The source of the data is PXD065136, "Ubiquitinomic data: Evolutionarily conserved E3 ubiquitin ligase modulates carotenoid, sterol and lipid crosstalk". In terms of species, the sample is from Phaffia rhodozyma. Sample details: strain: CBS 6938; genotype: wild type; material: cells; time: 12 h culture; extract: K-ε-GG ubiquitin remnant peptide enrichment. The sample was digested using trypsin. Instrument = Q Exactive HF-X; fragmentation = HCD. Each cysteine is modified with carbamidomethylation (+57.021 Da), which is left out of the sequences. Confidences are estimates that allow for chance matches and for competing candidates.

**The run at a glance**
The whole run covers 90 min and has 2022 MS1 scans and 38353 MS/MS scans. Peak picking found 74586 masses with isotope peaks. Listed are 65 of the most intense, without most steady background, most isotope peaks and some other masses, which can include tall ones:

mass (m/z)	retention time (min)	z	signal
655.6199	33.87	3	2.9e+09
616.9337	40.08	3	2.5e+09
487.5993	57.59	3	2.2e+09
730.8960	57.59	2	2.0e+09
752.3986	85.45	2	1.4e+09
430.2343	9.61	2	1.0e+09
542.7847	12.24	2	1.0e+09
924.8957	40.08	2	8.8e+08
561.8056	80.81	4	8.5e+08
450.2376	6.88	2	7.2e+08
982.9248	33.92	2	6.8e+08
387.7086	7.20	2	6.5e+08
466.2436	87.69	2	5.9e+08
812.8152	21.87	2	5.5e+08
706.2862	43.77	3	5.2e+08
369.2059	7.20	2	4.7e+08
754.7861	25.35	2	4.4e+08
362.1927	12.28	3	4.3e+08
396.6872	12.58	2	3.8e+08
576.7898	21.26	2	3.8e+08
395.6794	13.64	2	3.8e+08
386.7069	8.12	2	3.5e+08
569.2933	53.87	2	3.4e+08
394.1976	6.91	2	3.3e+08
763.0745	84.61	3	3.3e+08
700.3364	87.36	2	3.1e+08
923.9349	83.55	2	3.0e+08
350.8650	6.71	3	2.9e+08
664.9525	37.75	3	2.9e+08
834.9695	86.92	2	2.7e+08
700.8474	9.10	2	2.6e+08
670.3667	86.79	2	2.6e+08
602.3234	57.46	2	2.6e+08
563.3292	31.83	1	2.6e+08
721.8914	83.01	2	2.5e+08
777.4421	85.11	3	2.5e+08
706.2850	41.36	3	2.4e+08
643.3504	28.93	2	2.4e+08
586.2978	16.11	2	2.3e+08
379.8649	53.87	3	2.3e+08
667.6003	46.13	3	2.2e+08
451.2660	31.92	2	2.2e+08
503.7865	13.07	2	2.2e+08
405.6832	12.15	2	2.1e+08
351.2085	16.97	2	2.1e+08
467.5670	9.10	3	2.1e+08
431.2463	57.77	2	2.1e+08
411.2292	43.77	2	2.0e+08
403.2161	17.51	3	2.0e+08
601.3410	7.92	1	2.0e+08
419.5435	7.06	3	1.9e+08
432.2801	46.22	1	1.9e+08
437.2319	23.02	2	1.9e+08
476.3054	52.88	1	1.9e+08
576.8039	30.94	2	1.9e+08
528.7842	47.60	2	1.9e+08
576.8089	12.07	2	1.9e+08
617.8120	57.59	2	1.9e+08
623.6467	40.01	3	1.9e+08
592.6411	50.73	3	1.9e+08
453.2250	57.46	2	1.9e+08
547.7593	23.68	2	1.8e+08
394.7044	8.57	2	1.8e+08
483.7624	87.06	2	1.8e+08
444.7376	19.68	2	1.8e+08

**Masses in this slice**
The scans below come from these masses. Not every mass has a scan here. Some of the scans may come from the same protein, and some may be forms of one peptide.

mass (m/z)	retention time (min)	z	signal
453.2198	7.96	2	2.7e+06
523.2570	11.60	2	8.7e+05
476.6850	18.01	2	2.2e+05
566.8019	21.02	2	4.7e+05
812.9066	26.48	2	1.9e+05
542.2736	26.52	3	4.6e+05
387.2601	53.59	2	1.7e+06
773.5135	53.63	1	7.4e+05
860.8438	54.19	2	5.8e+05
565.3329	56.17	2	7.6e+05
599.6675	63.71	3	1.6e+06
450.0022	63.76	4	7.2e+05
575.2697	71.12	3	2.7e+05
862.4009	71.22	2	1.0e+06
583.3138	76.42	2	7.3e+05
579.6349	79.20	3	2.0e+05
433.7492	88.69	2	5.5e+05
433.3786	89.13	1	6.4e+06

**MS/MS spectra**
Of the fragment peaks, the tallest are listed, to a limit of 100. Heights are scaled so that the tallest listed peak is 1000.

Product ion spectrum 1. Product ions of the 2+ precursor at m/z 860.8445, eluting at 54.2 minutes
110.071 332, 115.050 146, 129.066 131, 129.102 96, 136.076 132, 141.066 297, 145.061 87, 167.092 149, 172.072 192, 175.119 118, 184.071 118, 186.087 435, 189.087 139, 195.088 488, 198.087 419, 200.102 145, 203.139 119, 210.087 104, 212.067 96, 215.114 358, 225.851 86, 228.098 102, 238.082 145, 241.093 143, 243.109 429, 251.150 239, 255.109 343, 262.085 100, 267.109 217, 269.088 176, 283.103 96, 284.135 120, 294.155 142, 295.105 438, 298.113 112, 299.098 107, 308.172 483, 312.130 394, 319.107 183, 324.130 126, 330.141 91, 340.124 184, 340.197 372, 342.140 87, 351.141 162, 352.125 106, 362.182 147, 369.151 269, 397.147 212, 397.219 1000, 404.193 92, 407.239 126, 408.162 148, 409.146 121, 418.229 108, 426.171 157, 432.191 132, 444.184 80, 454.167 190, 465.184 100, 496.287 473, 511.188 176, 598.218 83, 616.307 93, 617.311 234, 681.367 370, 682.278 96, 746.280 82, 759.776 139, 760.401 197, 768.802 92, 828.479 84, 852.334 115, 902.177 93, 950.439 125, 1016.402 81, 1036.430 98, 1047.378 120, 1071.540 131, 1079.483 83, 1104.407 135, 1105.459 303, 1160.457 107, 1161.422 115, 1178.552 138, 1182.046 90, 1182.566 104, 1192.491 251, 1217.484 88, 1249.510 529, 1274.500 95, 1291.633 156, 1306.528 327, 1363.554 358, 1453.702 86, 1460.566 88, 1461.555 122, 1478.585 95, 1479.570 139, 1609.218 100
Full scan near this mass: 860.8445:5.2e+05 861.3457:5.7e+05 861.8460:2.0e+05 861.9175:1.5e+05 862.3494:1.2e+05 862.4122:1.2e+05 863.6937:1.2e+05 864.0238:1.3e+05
Fragment ions: nothing assigned
Best match: unknown

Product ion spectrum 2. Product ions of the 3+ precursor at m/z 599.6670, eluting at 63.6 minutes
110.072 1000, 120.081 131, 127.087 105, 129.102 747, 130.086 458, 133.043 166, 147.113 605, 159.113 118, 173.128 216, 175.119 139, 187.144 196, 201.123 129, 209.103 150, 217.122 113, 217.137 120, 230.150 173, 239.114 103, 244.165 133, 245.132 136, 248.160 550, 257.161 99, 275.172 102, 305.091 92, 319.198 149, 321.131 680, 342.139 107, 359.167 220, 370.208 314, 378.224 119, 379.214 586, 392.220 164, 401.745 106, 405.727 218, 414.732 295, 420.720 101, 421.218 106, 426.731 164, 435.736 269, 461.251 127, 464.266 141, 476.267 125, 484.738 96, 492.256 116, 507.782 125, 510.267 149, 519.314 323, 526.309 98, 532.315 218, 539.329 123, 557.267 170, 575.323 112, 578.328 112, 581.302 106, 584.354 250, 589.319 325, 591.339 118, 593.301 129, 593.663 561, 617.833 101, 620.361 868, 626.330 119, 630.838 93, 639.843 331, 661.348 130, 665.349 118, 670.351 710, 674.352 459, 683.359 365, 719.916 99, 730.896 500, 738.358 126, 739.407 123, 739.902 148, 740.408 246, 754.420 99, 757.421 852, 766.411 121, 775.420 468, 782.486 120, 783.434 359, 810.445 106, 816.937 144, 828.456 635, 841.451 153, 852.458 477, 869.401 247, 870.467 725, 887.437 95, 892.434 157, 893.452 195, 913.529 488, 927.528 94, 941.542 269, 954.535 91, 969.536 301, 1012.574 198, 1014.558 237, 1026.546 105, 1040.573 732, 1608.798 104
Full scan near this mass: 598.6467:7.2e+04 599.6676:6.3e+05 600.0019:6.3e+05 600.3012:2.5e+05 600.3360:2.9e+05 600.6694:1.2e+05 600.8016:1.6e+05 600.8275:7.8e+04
Fragment ions:
147.11  y(1)
248.16  y(2)
319.20  y(3)
519.31  y(5)
620.36  y(6)
757.42  y(7)
379.21  y(7)++
828.46  y(8)
414.73  y(8)++
927.53  y(9)
464.27  y(9)++
1014.56  y(10)
507.78  y(10)++
719.92  y(14)++
532.32  y(15)+++
359.17  b(3)
557.27  b(5)
670.35  b(6)
783.43  b(7)
392.22  b(7)++
870.47  b(8)
435.74  b(8)++
969.54  b(9)
1040.57  b(10)
589.32  b(11)++
639.84  b(12)++
683.36  b(13)++
739.90  b(14)++
775.42  b(15)++
129.10  y(1)-H2O
130.09  y(1)-NH3
230.15  y(2)-H2O
739.41  y(7)-H2O
370.21  y(7)-H2O++
810.45  y(8)-H2O
405.73  y(8)-H2O++
342.14  b(3)-NH3
766.41  b(7)-NH3
852.46  b(8)-H2O
426.73  b(8)-H2O++
476.27  b(9)-H2O++
630.84  b(12)-H2O++
674.35  b(13)-H2O++
730.90  b(14)-H2O++
816.94  b(16)-H2O++
941.54  a(9)
1012.57  a(10)
593.66  precursor-H2O+++
173.13  LS-CO internal
201.12  LS internal
209.10  AH internal
239.11  HT internal
110.07  immonium H
740.41  b(14)++ 13C
Best match: SDRPTLLSVAHTSLATK
ID confidence: 0.99
Protein: T-complex protein 1 subunit zeta (A0A0F7SIY4, Phaffia rhodozyma)

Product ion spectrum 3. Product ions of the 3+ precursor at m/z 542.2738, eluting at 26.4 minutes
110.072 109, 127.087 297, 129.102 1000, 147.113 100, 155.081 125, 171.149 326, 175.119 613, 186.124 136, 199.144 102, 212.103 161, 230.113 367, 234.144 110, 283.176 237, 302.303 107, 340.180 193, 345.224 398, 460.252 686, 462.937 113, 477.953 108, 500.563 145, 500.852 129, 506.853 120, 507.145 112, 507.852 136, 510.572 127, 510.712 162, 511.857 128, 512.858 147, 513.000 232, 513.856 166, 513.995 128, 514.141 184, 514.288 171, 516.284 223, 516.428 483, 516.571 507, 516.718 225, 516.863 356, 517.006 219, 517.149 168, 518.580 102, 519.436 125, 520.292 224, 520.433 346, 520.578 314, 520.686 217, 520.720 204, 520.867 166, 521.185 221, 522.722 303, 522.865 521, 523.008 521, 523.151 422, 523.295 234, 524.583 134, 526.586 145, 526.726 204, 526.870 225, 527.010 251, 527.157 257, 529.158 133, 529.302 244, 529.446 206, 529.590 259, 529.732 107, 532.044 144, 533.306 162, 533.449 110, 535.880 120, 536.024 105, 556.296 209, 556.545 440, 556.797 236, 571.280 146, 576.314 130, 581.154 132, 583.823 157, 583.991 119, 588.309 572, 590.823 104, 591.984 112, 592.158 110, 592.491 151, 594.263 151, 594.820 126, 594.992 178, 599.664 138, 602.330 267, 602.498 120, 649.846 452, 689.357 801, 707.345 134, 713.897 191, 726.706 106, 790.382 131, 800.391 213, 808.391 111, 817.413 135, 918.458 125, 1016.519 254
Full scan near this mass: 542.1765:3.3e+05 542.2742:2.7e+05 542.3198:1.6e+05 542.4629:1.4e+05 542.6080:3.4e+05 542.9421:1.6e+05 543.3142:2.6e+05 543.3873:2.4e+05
Fragment ions:
175.12  y(1)
345.22  y(3)
460.25  y(4)
588.31  y(5)
689.36  y(6)
817.41  y(7)
918.46  y(8)
155.08  b(2)
594.26  b(6)
707.35  b(7)
808.39  b(8)
571.28  y(5)-NH3
800.39  y(7)-NH3
790.38  b(8)-H2O
127.09  a(2)
110.07  immonium H
Best match: GPNSHTITQTQDAVR
ID confidence: 0.99
Protein: T-complex protein 1 subunit zeta (A0A0F7SIY4, Phaffia rhodozyma)

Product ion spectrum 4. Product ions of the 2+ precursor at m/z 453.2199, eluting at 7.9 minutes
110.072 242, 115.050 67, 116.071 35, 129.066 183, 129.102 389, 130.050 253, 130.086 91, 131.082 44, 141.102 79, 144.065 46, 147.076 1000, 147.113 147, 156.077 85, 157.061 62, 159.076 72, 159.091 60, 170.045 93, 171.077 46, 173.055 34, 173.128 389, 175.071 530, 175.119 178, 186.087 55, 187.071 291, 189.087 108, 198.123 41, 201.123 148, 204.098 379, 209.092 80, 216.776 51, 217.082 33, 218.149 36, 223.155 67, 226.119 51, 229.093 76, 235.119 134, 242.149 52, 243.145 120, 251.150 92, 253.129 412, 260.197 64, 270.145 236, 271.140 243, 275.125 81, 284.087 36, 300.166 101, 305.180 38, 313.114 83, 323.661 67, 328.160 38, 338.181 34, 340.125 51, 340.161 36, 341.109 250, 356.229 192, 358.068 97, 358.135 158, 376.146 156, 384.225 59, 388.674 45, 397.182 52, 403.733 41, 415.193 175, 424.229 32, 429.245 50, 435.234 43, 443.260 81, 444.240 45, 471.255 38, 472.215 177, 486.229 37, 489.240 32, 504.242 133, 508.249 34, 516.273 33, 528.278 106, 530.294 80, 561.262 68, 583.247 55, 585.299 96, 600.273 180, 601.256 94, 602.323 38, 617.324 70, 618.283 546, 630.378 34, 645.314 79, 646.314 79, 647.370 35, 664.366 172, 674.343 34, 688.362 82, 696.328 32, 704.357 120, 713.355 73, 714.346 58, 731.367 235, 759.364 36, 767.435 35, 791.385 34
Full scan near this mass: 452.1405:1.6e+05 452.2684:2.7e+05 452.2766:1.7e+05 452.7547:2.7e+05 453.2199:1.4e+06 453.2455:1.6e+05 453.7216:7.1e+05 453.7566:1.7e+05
Fragment ions:
147.08  y(1)
204.10  y(2)
376.15  y(4)
618.28  y(5)
731.37  y(6)
175.07  b(2)
530.29  b(4)
759.36  b(7)
129.07  y(1)-H2O
130.05  y(1)-NH3
186.09  y(2)-H2O
187.07  y(2)-NH3
358.14  y(4)-H2O
600.27  y(5)-H2O
601.26  y(5)-NH3
713.36  y(6)-H2O
714.35  y(6)-NH3
157.06  b(2)-H2O
270.15  b(3)-H2O
415.19  K(+114.04)GD internal
443.26  SLK(+114.04) internal
472.22  K(+114.04)GDG internal
528.28  LK(+114.04)GD internal
Best match: SSLK(+114.04)GDGQ
ID confidence: 0.99
Protein: T-complex protein 1 subunit zeta (A0A0F7SIY4, Phaffia rhodozyma)

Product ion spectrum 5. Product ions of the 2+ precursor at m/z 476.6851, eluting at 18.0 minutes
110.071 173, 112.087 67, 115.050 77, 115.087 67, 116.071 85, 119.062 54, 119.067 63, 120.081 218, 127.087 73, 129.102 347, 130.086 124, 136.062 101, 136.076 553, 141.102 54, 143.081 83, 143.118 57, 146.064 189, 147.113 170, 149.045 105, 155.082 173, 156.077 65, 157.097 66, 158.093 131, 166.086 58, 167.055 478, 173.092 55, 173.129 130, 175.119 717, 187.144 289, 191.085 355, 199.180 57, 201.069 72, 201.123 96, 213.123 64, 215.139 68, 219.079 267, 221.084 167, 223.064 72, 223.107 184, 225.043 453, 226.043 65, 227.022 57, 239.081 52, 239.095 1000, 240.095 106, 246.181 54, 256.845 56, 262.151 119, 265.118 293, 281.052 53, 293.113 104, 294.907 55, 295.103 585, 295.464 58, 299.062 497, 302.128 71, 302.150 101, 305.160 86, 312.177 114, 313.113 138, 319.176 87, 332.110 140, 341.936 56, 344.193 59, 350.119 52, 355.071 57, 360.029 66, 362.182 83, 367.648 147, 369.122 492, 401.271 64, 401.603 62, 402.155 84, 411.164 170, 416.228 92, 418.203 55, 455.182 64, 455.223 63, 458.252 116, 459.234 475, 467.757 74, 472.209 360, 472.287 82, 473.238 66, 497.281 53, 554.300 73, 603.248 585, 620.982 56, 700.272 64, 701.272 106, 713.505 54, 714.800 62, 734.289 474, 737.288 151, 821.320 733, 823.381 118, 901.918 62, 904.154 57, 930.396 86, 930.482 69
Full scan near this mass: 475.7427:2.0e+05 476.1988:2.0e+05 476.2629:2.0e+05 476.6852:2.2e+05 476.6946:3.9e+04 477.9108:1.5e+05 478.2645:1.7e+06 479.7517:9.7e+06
Fragment ions:
175.12  y(1)
312.18  y(2)
472.21  y(3)
603.25  y(4)
302.13  y(4)++
734.29  y(5)
367.65  y(5)++
821.32  y(6)
411.16  y(6)++
219.08  b(2)
350.12  b(3)
158.09  y(1)-NH3
455.18  y(3)-NH3
402.16  y(6)-H2O++
201.07  b(2)-H2O
332.11  b(3)-H2O
191.09  a(2)
110.07  immonium H
112.09  immonium R-NH3
Best match: MSMMCHR
ID confidence: 0.99
Protein: DNA-directed RNA polymerase subunit (A0A0F7SQK4, Phaffia rhodozyma)

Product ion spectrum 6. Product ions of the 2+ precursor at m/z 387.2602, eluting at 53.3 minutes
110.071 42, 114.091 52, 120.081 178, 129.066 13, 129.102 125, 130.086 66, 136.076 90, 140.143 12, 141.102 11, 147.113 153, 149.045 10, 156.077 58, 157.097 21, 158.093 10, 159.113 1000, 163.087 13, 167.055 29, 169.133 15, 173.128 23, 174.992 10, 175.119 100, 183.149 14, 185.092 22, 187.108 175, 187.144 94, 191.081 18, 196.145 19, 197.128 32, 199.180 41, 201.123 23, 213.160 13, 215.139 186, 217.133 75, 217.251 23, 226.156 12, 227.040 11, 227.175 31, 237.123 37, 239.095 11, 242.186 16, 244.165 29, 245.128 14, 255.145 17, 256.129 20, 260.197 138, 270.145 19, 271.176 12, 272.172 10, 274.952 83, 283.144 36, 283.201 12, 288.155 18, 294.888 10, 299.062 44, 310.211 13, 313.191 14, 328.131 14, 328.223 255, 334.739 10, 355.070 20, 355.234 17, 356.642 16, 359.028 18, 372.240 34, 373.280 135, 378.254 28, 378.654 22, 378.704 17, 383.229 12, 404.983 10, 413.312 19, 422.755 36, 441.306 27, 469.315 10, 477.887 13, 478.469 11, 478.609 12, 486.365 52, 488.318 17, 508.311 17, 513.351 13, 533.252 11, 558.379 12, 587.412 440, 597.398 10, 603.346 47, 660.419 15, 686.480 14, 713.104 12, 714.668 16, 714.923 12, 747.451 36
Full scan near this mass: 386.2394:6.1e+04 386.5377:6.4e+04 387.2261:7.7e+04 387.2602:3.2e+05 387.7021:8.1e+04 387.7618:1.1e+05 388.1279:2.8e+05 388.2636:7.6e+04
Fragment ions:
147.11  y(1)
260.20  y(2)
373.28  y(3)
486.37  y(4)
587.41  y(5)
686.48  y(6)
187.11  b(2)
288.16  b(3)
129.10  y(1)-H2O
130.09  y(1)-NH3
242.19  y(2)-H2O
334.74  y(6)-H2O++
270.15  b(3)-H2O
383.23  b(4)-H2O
159.11  a(2)
378.25  precursor-H2O++
173.13  VT-CO internal
187.14  TI-CO internal
197.13  TI-H2O internal
199.18  IL-CO internal
201.12  VT internal
215.14  TI internal
227.18  IL internal
310.21  TIL-H2O internal
328.22  TIL internal
441.31  TILI internal
Best match: SVTILIK
ID confidence: 0.99
Protein: T-complex protein 1 subunit zeta (A0A0F7SIY4, Phaffia rhodozyma)

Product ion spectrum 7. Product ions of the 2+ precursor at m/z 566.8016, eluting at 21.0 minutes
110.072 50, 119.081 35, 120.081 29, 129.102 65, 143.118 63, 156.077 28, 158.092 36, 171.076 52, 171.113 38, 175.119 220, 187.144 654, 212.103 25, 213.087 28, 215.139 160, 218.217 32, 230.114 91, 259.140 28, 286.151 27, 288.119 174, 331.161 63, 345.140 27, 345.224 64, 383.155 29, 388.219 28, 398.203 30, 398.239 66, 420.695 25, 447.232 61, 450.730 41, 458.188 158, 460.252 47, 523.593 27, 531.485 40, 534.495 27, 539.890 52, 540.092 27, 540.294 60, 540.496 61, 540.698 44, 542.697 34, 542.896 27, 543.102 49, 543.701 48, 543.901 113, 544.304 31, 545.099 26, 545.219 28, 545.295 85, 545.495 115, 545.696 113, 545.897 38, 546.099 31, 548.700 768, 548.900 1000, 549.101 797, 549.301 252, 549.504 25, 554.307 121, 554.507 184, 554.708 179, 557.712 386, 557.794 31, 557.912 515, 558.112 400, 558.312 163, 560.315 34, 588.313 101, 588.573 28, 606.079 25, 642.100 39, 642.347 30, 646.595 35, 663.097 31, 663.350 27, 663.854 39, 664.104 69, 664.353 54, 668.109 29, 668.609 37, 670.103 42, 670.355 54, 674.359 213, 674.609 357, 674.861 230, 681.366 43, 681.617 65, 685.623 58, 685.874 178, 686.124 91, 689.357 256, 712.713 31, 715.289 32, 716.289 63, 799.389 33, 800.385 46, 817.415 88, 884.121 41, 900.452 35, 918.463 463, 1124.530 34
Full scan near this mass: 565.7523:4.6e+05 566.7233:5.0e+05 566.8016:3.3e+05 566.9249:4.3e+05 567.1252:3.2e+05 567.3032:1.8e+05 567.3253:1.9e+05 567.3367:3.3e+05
Compared with scan 3, the neutral mass is about 492.21 Da lighter. Recurring here: that scan's y(1), y(3), y(4), y(5), y(6), y(7) and y(8). Moved by the same mass: that scan's b(7) to 215.14 (b(2) here).
Fragment ions:
175.12  y(1)
345.22  y(3)
460.25  y(4)
588.31  y(5)
689.36  y(6)
817.42  y(7)
918.46  y(8)
215.14  b(2)
545.30  b(5)
158.09  y(1)-NH3
800.39  y(7)-NH3
900.45  y(8)-H2O
450.73  y(8)-H2O++
187.14  a(2)
557.79  precursor-H2O++
331.16  TQT internal
345.14  TQD internal
Best match: TITQTQDAVR
ID confidence: 0.99
Protein: T-complex protein 1 subunit zeta (A0A0F7SIY4, Phaffia rhodozyma)

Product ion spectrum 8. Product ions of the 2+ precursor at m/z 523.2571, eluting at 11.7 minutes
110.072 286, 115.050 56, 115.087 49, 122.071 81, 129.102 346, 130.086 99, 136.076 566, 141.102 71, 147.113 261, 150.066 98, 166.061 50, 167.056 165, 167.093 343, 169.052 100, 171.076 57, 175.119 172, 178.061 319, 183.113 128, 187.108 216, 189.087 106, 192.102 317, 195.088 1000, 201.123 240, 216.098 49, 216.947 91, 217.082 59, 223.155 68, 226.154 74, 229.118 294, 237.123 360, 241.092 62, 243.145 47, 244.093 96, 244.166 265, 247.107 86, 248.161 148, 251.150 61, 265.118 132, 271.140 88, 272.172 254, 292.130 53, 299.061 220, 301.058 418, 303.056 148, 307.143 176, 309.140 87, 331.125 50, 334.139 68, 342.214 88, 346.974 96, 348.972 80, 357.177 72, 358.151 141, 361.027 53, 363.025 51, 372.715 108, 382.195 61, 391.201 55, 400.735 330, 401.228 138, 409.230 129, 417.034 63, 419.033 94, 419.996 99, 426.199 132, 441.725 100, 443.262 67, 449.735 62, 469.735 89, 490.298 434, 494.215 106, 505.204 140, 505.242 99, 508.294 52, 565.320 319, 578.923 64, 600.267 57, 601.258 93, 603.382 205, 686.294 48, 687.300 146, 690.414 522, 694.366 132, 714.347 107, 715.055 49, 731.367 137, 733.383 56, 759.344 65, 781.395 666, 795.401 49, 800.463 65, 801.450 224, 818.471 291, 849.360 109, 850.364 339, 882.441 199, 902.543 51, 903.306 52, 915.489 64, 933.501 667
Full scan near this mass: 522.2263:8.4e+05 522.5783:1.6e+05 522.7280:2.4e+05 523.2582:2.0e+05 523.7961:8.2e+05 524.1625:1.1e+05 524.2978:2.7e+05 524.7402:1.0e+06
Fragment ions:
175.12  y(1)
272.17  y(2)
409.23  y(3)
508.29  y(4)
565.32  y(5)
694.37  y(6)
781.40  y(7)
391.20  y(7)++
882.44  y(8)
441.73  y(8)++
265.12  b(2)
382.20  y(7)-H2O++
247.11  b(2)-H2O
334.14  b(3)-H2O
237.12  a(2)
110.07  immonium H
136.08  immonium Y
Best match: YTSEGVHPR
ID confidence: 0.99
Protein: T-complex protein 1 subunit zeta (A0A0F7SIY4, Phaffia rhodozyma)

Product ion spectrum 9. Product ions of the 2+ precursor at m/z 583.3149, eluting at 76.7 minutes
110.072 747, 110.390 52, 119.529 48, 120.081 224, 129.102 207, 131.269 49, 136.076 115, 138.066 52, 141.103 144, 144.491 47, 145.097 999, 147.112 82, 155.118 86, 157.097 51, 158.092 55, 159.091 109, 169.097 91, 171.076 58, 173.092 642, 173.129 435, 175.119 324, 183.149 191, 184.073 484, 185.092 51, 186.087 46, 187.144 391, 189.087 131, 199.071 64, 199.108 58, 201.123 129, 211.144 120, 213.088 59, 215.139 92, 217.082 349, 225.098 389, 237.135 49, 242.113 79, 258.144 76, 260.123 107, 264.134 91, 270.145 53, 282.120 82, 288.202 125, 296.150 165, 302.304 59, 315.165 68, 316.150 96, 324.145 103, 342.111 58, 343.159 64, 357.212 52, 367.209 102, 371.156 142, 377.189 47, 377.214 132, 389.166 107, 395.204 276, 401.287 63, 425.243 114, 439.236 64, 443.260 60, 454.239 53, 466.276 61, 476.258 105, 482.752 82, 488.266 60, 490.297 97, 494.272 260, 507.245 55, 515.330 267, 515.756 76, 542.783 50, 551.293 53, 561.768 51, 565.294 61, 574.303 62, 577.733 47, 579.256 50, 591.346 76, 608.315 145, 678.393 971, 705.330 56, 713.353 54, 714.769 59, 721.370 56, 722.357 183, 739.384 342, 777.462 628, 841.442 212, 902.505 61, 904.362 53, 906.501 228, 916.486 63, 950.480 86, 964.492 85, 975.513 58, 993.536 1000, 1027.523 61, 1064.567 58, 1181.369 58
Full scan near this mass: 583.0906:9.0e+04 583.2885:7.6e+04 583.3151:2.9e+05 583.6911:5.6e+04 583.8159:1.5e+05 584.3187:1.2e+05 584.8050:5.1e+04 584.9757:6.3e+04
Fragment ions:
175.12  y(1)
288.20  y(2)
401.29  y(3)
515.33  y(4)
678.39  y(5)
777.46  y(6)
906.50  y(7)
993.54  y(8)
1064.57  y(9)
173.09  b(2)
260.12  b(3)
389.17  b(4)
158.09  y(1)-NH3
488.27  y(8)-H2O++
242.11  b(3)-H2O
371.16  b(4)-H2O
145.10  a(2)
574.30  precursor-H2O++
316.15  SEV internal
136.08  immonium Y
Best match: TASEVYNLLR
ID confidence: 0.99
Protein: DNA-directed RNA polymerase subunit (A0A0F7SQK4, Phaffia rhodozyma)

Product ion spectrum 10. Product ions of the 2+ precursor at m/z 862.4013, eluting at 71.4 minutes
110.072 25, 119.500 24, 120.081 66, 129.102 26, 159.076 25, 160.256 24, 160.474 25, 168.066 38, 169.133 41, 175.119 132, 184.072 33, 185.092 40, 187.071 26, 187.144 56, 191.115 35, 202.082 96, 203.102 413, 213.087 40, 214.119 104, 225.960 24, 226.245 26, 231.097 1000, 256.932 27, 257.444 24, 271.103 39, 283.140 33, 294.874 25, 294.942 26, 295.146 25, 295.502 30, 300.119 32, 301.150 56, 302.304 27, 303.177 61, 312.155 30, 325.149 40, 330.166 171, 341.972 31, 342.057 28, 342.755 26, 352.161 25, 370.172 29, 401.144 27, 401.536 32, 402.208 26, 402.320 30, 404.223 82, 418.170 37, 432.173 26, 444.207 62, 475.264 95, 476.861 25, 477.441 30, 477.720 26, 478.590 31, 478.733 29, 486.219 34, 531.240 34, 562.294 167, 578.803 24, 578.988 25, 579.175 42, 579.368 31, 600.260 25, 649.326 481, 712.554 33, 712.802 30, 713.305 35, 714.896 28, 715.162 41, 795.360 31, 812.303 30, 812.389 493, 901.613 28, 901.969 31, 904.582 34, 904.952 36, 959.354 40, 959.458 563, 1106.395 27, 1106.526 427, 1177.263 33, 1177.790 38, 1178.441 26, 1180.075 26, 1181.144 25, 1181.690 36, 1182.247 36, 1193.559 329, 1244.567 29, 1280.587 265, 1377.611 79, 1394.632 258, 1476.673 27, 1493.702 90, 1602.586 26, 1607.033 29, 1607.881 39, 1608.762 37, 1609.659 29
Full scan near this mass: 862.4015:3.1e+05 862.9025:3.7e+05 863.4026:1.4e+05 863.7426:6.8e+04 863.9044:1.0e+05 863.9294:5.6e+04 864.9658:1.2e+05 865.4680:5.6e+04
Fragment ions:
175.12  y(1)
303.18  y(2)
404.22  y(3)
475.26  y(4)
562.29  y(5)
649.33  y(6)
812.39  y(7)
959.46  y(8)
1106.53  y(9)
1193.56  y(10)
1280.59  y(11)
1394.63  y(12)
1493.70  y(13)
231.10  b(2)
330.17  b(3)
444.21  b(4)
531.24  b(5)
795.36  y(7)-NH3
1377.61  y(12)-NH3
1476.67  y(13)-NH3
213.09  b(2)-H2O
312.16  b(3)-H2O
600.26  b(6)-H2O
203.10  a(2)
159.08  SA internal
184.07  NS-H2O internal
202.08  NS internal
214.12  VN internal
283.14  VNS-H2O internal
295.15  FF internal
301.15  VNS internal
120.08  immonium F
Best match: TEVNSSFFYSSATQR
ID confidence: 0.99
Protein: T-complex protein 1 subunit zeta (A0A0F7SIY4, Phaffia rhodozyma)

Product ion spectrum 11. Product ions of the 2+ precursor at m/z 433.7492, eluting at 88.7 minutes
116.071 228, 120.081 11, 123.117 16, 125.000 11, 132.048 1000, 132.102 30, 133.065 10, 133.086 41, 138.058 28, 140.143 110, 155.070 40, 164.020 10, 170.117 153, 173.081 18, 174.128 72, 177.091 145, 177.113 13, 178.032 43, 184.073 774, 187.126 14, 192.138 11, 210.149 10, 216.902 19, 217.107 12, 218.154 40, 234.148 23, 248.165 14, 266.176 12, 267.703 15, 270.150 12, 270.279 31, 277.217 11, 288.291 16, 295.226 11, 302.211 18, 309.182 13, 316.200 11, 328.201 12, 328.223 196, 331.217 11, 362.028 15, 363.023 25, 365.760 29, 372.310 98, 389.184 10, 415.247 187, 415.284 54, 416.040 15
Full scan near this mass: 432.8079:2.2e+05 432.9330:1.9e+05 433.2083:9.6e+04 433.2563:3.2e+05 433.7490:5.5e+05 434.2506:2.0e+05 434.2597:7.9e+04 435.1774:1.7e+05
Fragment ions: nothing assigned
Best match: unidentified

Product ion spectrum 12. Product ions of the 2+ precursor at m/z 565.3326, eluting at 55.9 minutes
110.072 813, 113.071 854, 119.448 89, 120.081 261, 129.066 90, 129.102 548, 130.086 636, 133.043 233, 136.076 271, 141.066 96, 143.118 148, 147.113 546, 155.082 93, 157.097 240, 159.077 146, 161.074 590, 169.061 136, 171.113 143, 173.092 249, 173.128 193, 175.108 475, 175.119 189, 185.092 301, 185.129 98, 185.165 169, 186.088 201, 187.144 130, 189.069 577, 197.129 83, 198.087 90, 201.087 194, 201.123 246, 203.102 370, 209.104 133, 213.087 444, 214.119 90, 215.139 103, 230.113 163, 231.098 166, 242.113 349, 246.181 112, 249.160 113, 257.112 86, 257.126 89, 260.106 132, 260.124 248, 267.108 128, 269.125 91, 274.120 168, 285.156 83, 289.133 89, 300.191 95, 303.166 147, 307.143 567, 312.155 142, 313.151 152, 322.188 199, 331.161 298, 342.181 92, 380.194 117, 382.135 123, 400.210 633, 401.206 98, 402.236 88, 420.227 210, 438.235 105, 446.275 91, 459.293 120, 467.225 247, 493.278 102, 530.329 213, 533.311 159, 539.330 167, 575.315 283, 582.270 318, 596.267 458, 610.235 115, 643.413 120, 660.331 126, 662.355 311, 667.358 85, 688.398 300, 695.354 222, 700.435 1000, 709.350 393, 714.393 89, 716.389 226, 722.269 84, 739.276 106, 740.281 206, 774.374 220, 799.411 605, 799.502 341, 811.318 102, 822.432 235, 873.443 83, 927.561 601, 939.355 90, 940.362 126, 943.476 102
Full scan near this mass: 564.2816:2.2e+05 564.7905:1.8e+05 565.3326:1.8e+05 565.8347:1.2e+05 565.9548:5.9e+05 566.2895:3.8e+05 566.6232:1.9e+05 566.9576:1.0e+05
Fragment ions:
147.11  y(1)
246.18  y(2)
459.29  y(4)
530.33  y(5)
643.41  y(6)
700.44  y(7)
799.50  y(8)
927.56  y(10)
203.10  b(2)
260.12  b(3)
331.16  b(4)
129.10  y(1)-H2O
130.09  y(1)-NH3
185.09  b(2)-H2O
242.11  b(3)-H2O
313.15  b(4)-H2O
175.11  a(2)
303.17  a(4)
230.11  TGA internal
285.16  ANV internal
Best match: TTGAVGLANVVK
ID confidence: 0.99
Protein: T-complex protein 1 subunit zeta (A0A0F7SIY4, Phaffia rhodozyma)

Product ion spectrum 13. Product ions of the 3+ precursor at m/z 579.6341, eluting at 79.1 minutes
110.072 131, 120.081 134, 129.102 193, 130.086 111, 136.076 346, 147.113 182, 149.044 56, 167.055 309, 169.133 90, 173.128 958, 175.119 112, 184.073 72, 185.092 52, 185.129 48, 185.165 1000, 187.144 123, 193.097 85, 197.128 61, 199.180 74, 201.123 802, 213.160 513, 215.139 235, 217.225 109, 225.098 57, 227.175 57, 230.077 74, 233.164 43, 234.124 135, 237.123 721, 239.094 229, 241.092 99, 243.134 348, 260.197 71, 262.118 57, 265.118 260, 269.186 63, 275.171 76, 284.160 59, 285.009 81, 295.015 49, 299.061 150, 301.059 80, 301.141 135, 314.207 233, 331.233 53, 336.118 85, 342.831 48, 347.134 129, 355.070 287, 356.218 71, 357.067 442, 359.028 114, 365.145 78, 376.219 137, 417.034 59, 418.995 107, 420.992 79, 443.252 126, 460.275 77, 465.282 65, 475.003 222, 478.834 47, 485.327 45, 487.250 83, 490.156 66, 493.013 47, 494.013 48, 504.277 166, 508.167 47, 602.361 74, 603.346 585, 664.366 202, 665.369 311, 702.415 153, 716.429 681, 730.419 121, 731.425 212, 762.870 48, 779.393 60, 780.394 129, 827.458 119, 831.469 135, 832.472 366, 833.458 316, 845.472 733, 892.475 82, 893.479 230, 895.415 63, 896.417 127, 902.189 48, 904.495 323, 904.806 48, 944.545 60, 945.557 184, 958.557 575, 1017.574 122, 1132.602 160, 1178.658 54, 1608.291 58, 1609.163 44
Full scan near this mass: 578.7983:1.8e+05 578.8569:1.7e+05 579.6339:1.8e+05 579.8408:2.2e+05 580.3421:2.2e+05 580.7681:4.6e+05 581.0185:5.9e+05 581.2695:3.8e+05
Fragment ions:
147.11  y(1)
260.20  y(2)
331.23  y(3)
460.28  y(4)
702.42  y(5)
833.46  y(6)
904.50  y(7)
1017.57  y(8)
1132.60  y(9)
762.87  y(13)++
213.16  b(2)
129.10  y(1)-H2O
130.09  y(1)-NH3
314.21  y(3)-NH3
443.25  y(4)-NH3
185.17  a(2)
230.08  GDG internal
336.12  DGY internal
136.08  immonium Y
Best match: VIGDGYDLAMK(+114.04)EALK
ID confidence: 0.99
Protein: T-complex protein 1 subunit zeta (A0A0F7SIY4, Phaffia rhodozyma)
Probable second peptide in the scan: SLLEIVQTGAK, charge 2, m/z 579.84; its peaks: b(2) 201.12, y(3) 275.17, y(4) 376.22, y(5) 504.28, y(6) 603.35, y(7) 716.43, y(8) 845.47, y(9) 958.56

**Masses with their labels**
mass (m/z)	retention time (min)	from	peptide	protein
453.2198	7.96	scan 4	SSLK(+114.04)GDGQ	T-complex protein 1 subunit zeta (A0A0F7SIY4)
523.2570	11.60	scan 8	YTSEGVHPR	T-complex protein 1 subunit zeta (A0A0F7SIY4)
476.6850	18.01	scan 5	MSMMCHR	DNA-directed RNA polymerase subunit (A0A0F7SQK4)
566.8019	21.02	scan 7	TITQTQDAVR	T-complex protein 1 subunit zeta (A0A0F7SIY4)
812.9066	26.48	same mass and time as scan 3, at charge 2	GPNSHTITQTQDAVR	T-complex protein 1 subunit zeta (A0A0F7SIY4)
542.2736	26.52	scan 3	GPNSHTITQTQDAVR	T-complex protein 1 subunit zeta (A0A0F7SIY4)
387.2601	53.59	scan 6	SVTILIK	T-complex protein 1 subunit zeta (A0A0F7SIY4)
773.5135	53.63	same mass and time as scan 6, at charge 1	SVTILIK	T-complex protein 1 subunit zeta (A0A0F7SIY4)
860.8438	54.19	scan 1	not assigned	-
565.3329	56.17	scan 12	TTGAVGLANVVK	T-complex protein 1 subunit zeta (A0A0F7SIY4)
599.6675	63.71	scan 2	SDRPTLLSVAHTSLATK	T-complex protein 1 subunit zeta (A0A0F7SIY4)
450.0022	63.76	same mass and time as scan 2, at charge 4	SDRPTLLSVAHTSLATK	T-complex protein 1 subunit zeta (A0A0F7SIY4)
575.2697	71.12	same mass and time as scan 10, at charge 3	TEVNSSFFYSSATQR	T-complex protein 1 subunit zeta (A0A0F7SIY4)
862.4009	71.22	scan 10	TEVNSSFFYSSATQR	T-complex protein 1 subunit zeta (A0A0F7SIY4)
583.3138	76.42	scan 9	TASEVYNLLR	DNA-directed RNA polymerase subunit (A0A0F7SQK4)
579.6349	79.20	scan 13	VIGDGYDLAMK(+114.04)EALK	T-complex protein 1 subunit zeta (A0A0F7SIY4)
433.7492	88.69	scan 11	not assigned	-
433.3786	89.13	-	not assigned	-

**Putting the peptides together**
- Scans 2, 3, 4, 6, 7, 8, 10, 12 and 13: 9 peptides of T-complex protein 1 subunit zeta (A0A0F7SIY4, Phaffia rhodozyma). These scans cover residues 25-36, 110-133, 144-160, 255-269, 390-411 and 546-553 of its 553 residues.
- Scans 5 and 9: 2 peptides of DNA-directed RNA polymerase subunit (A0A0F7SQK4, Phaffia rhodozyma). These scans cover residues 218-227 and 468-474 of its 489 residues.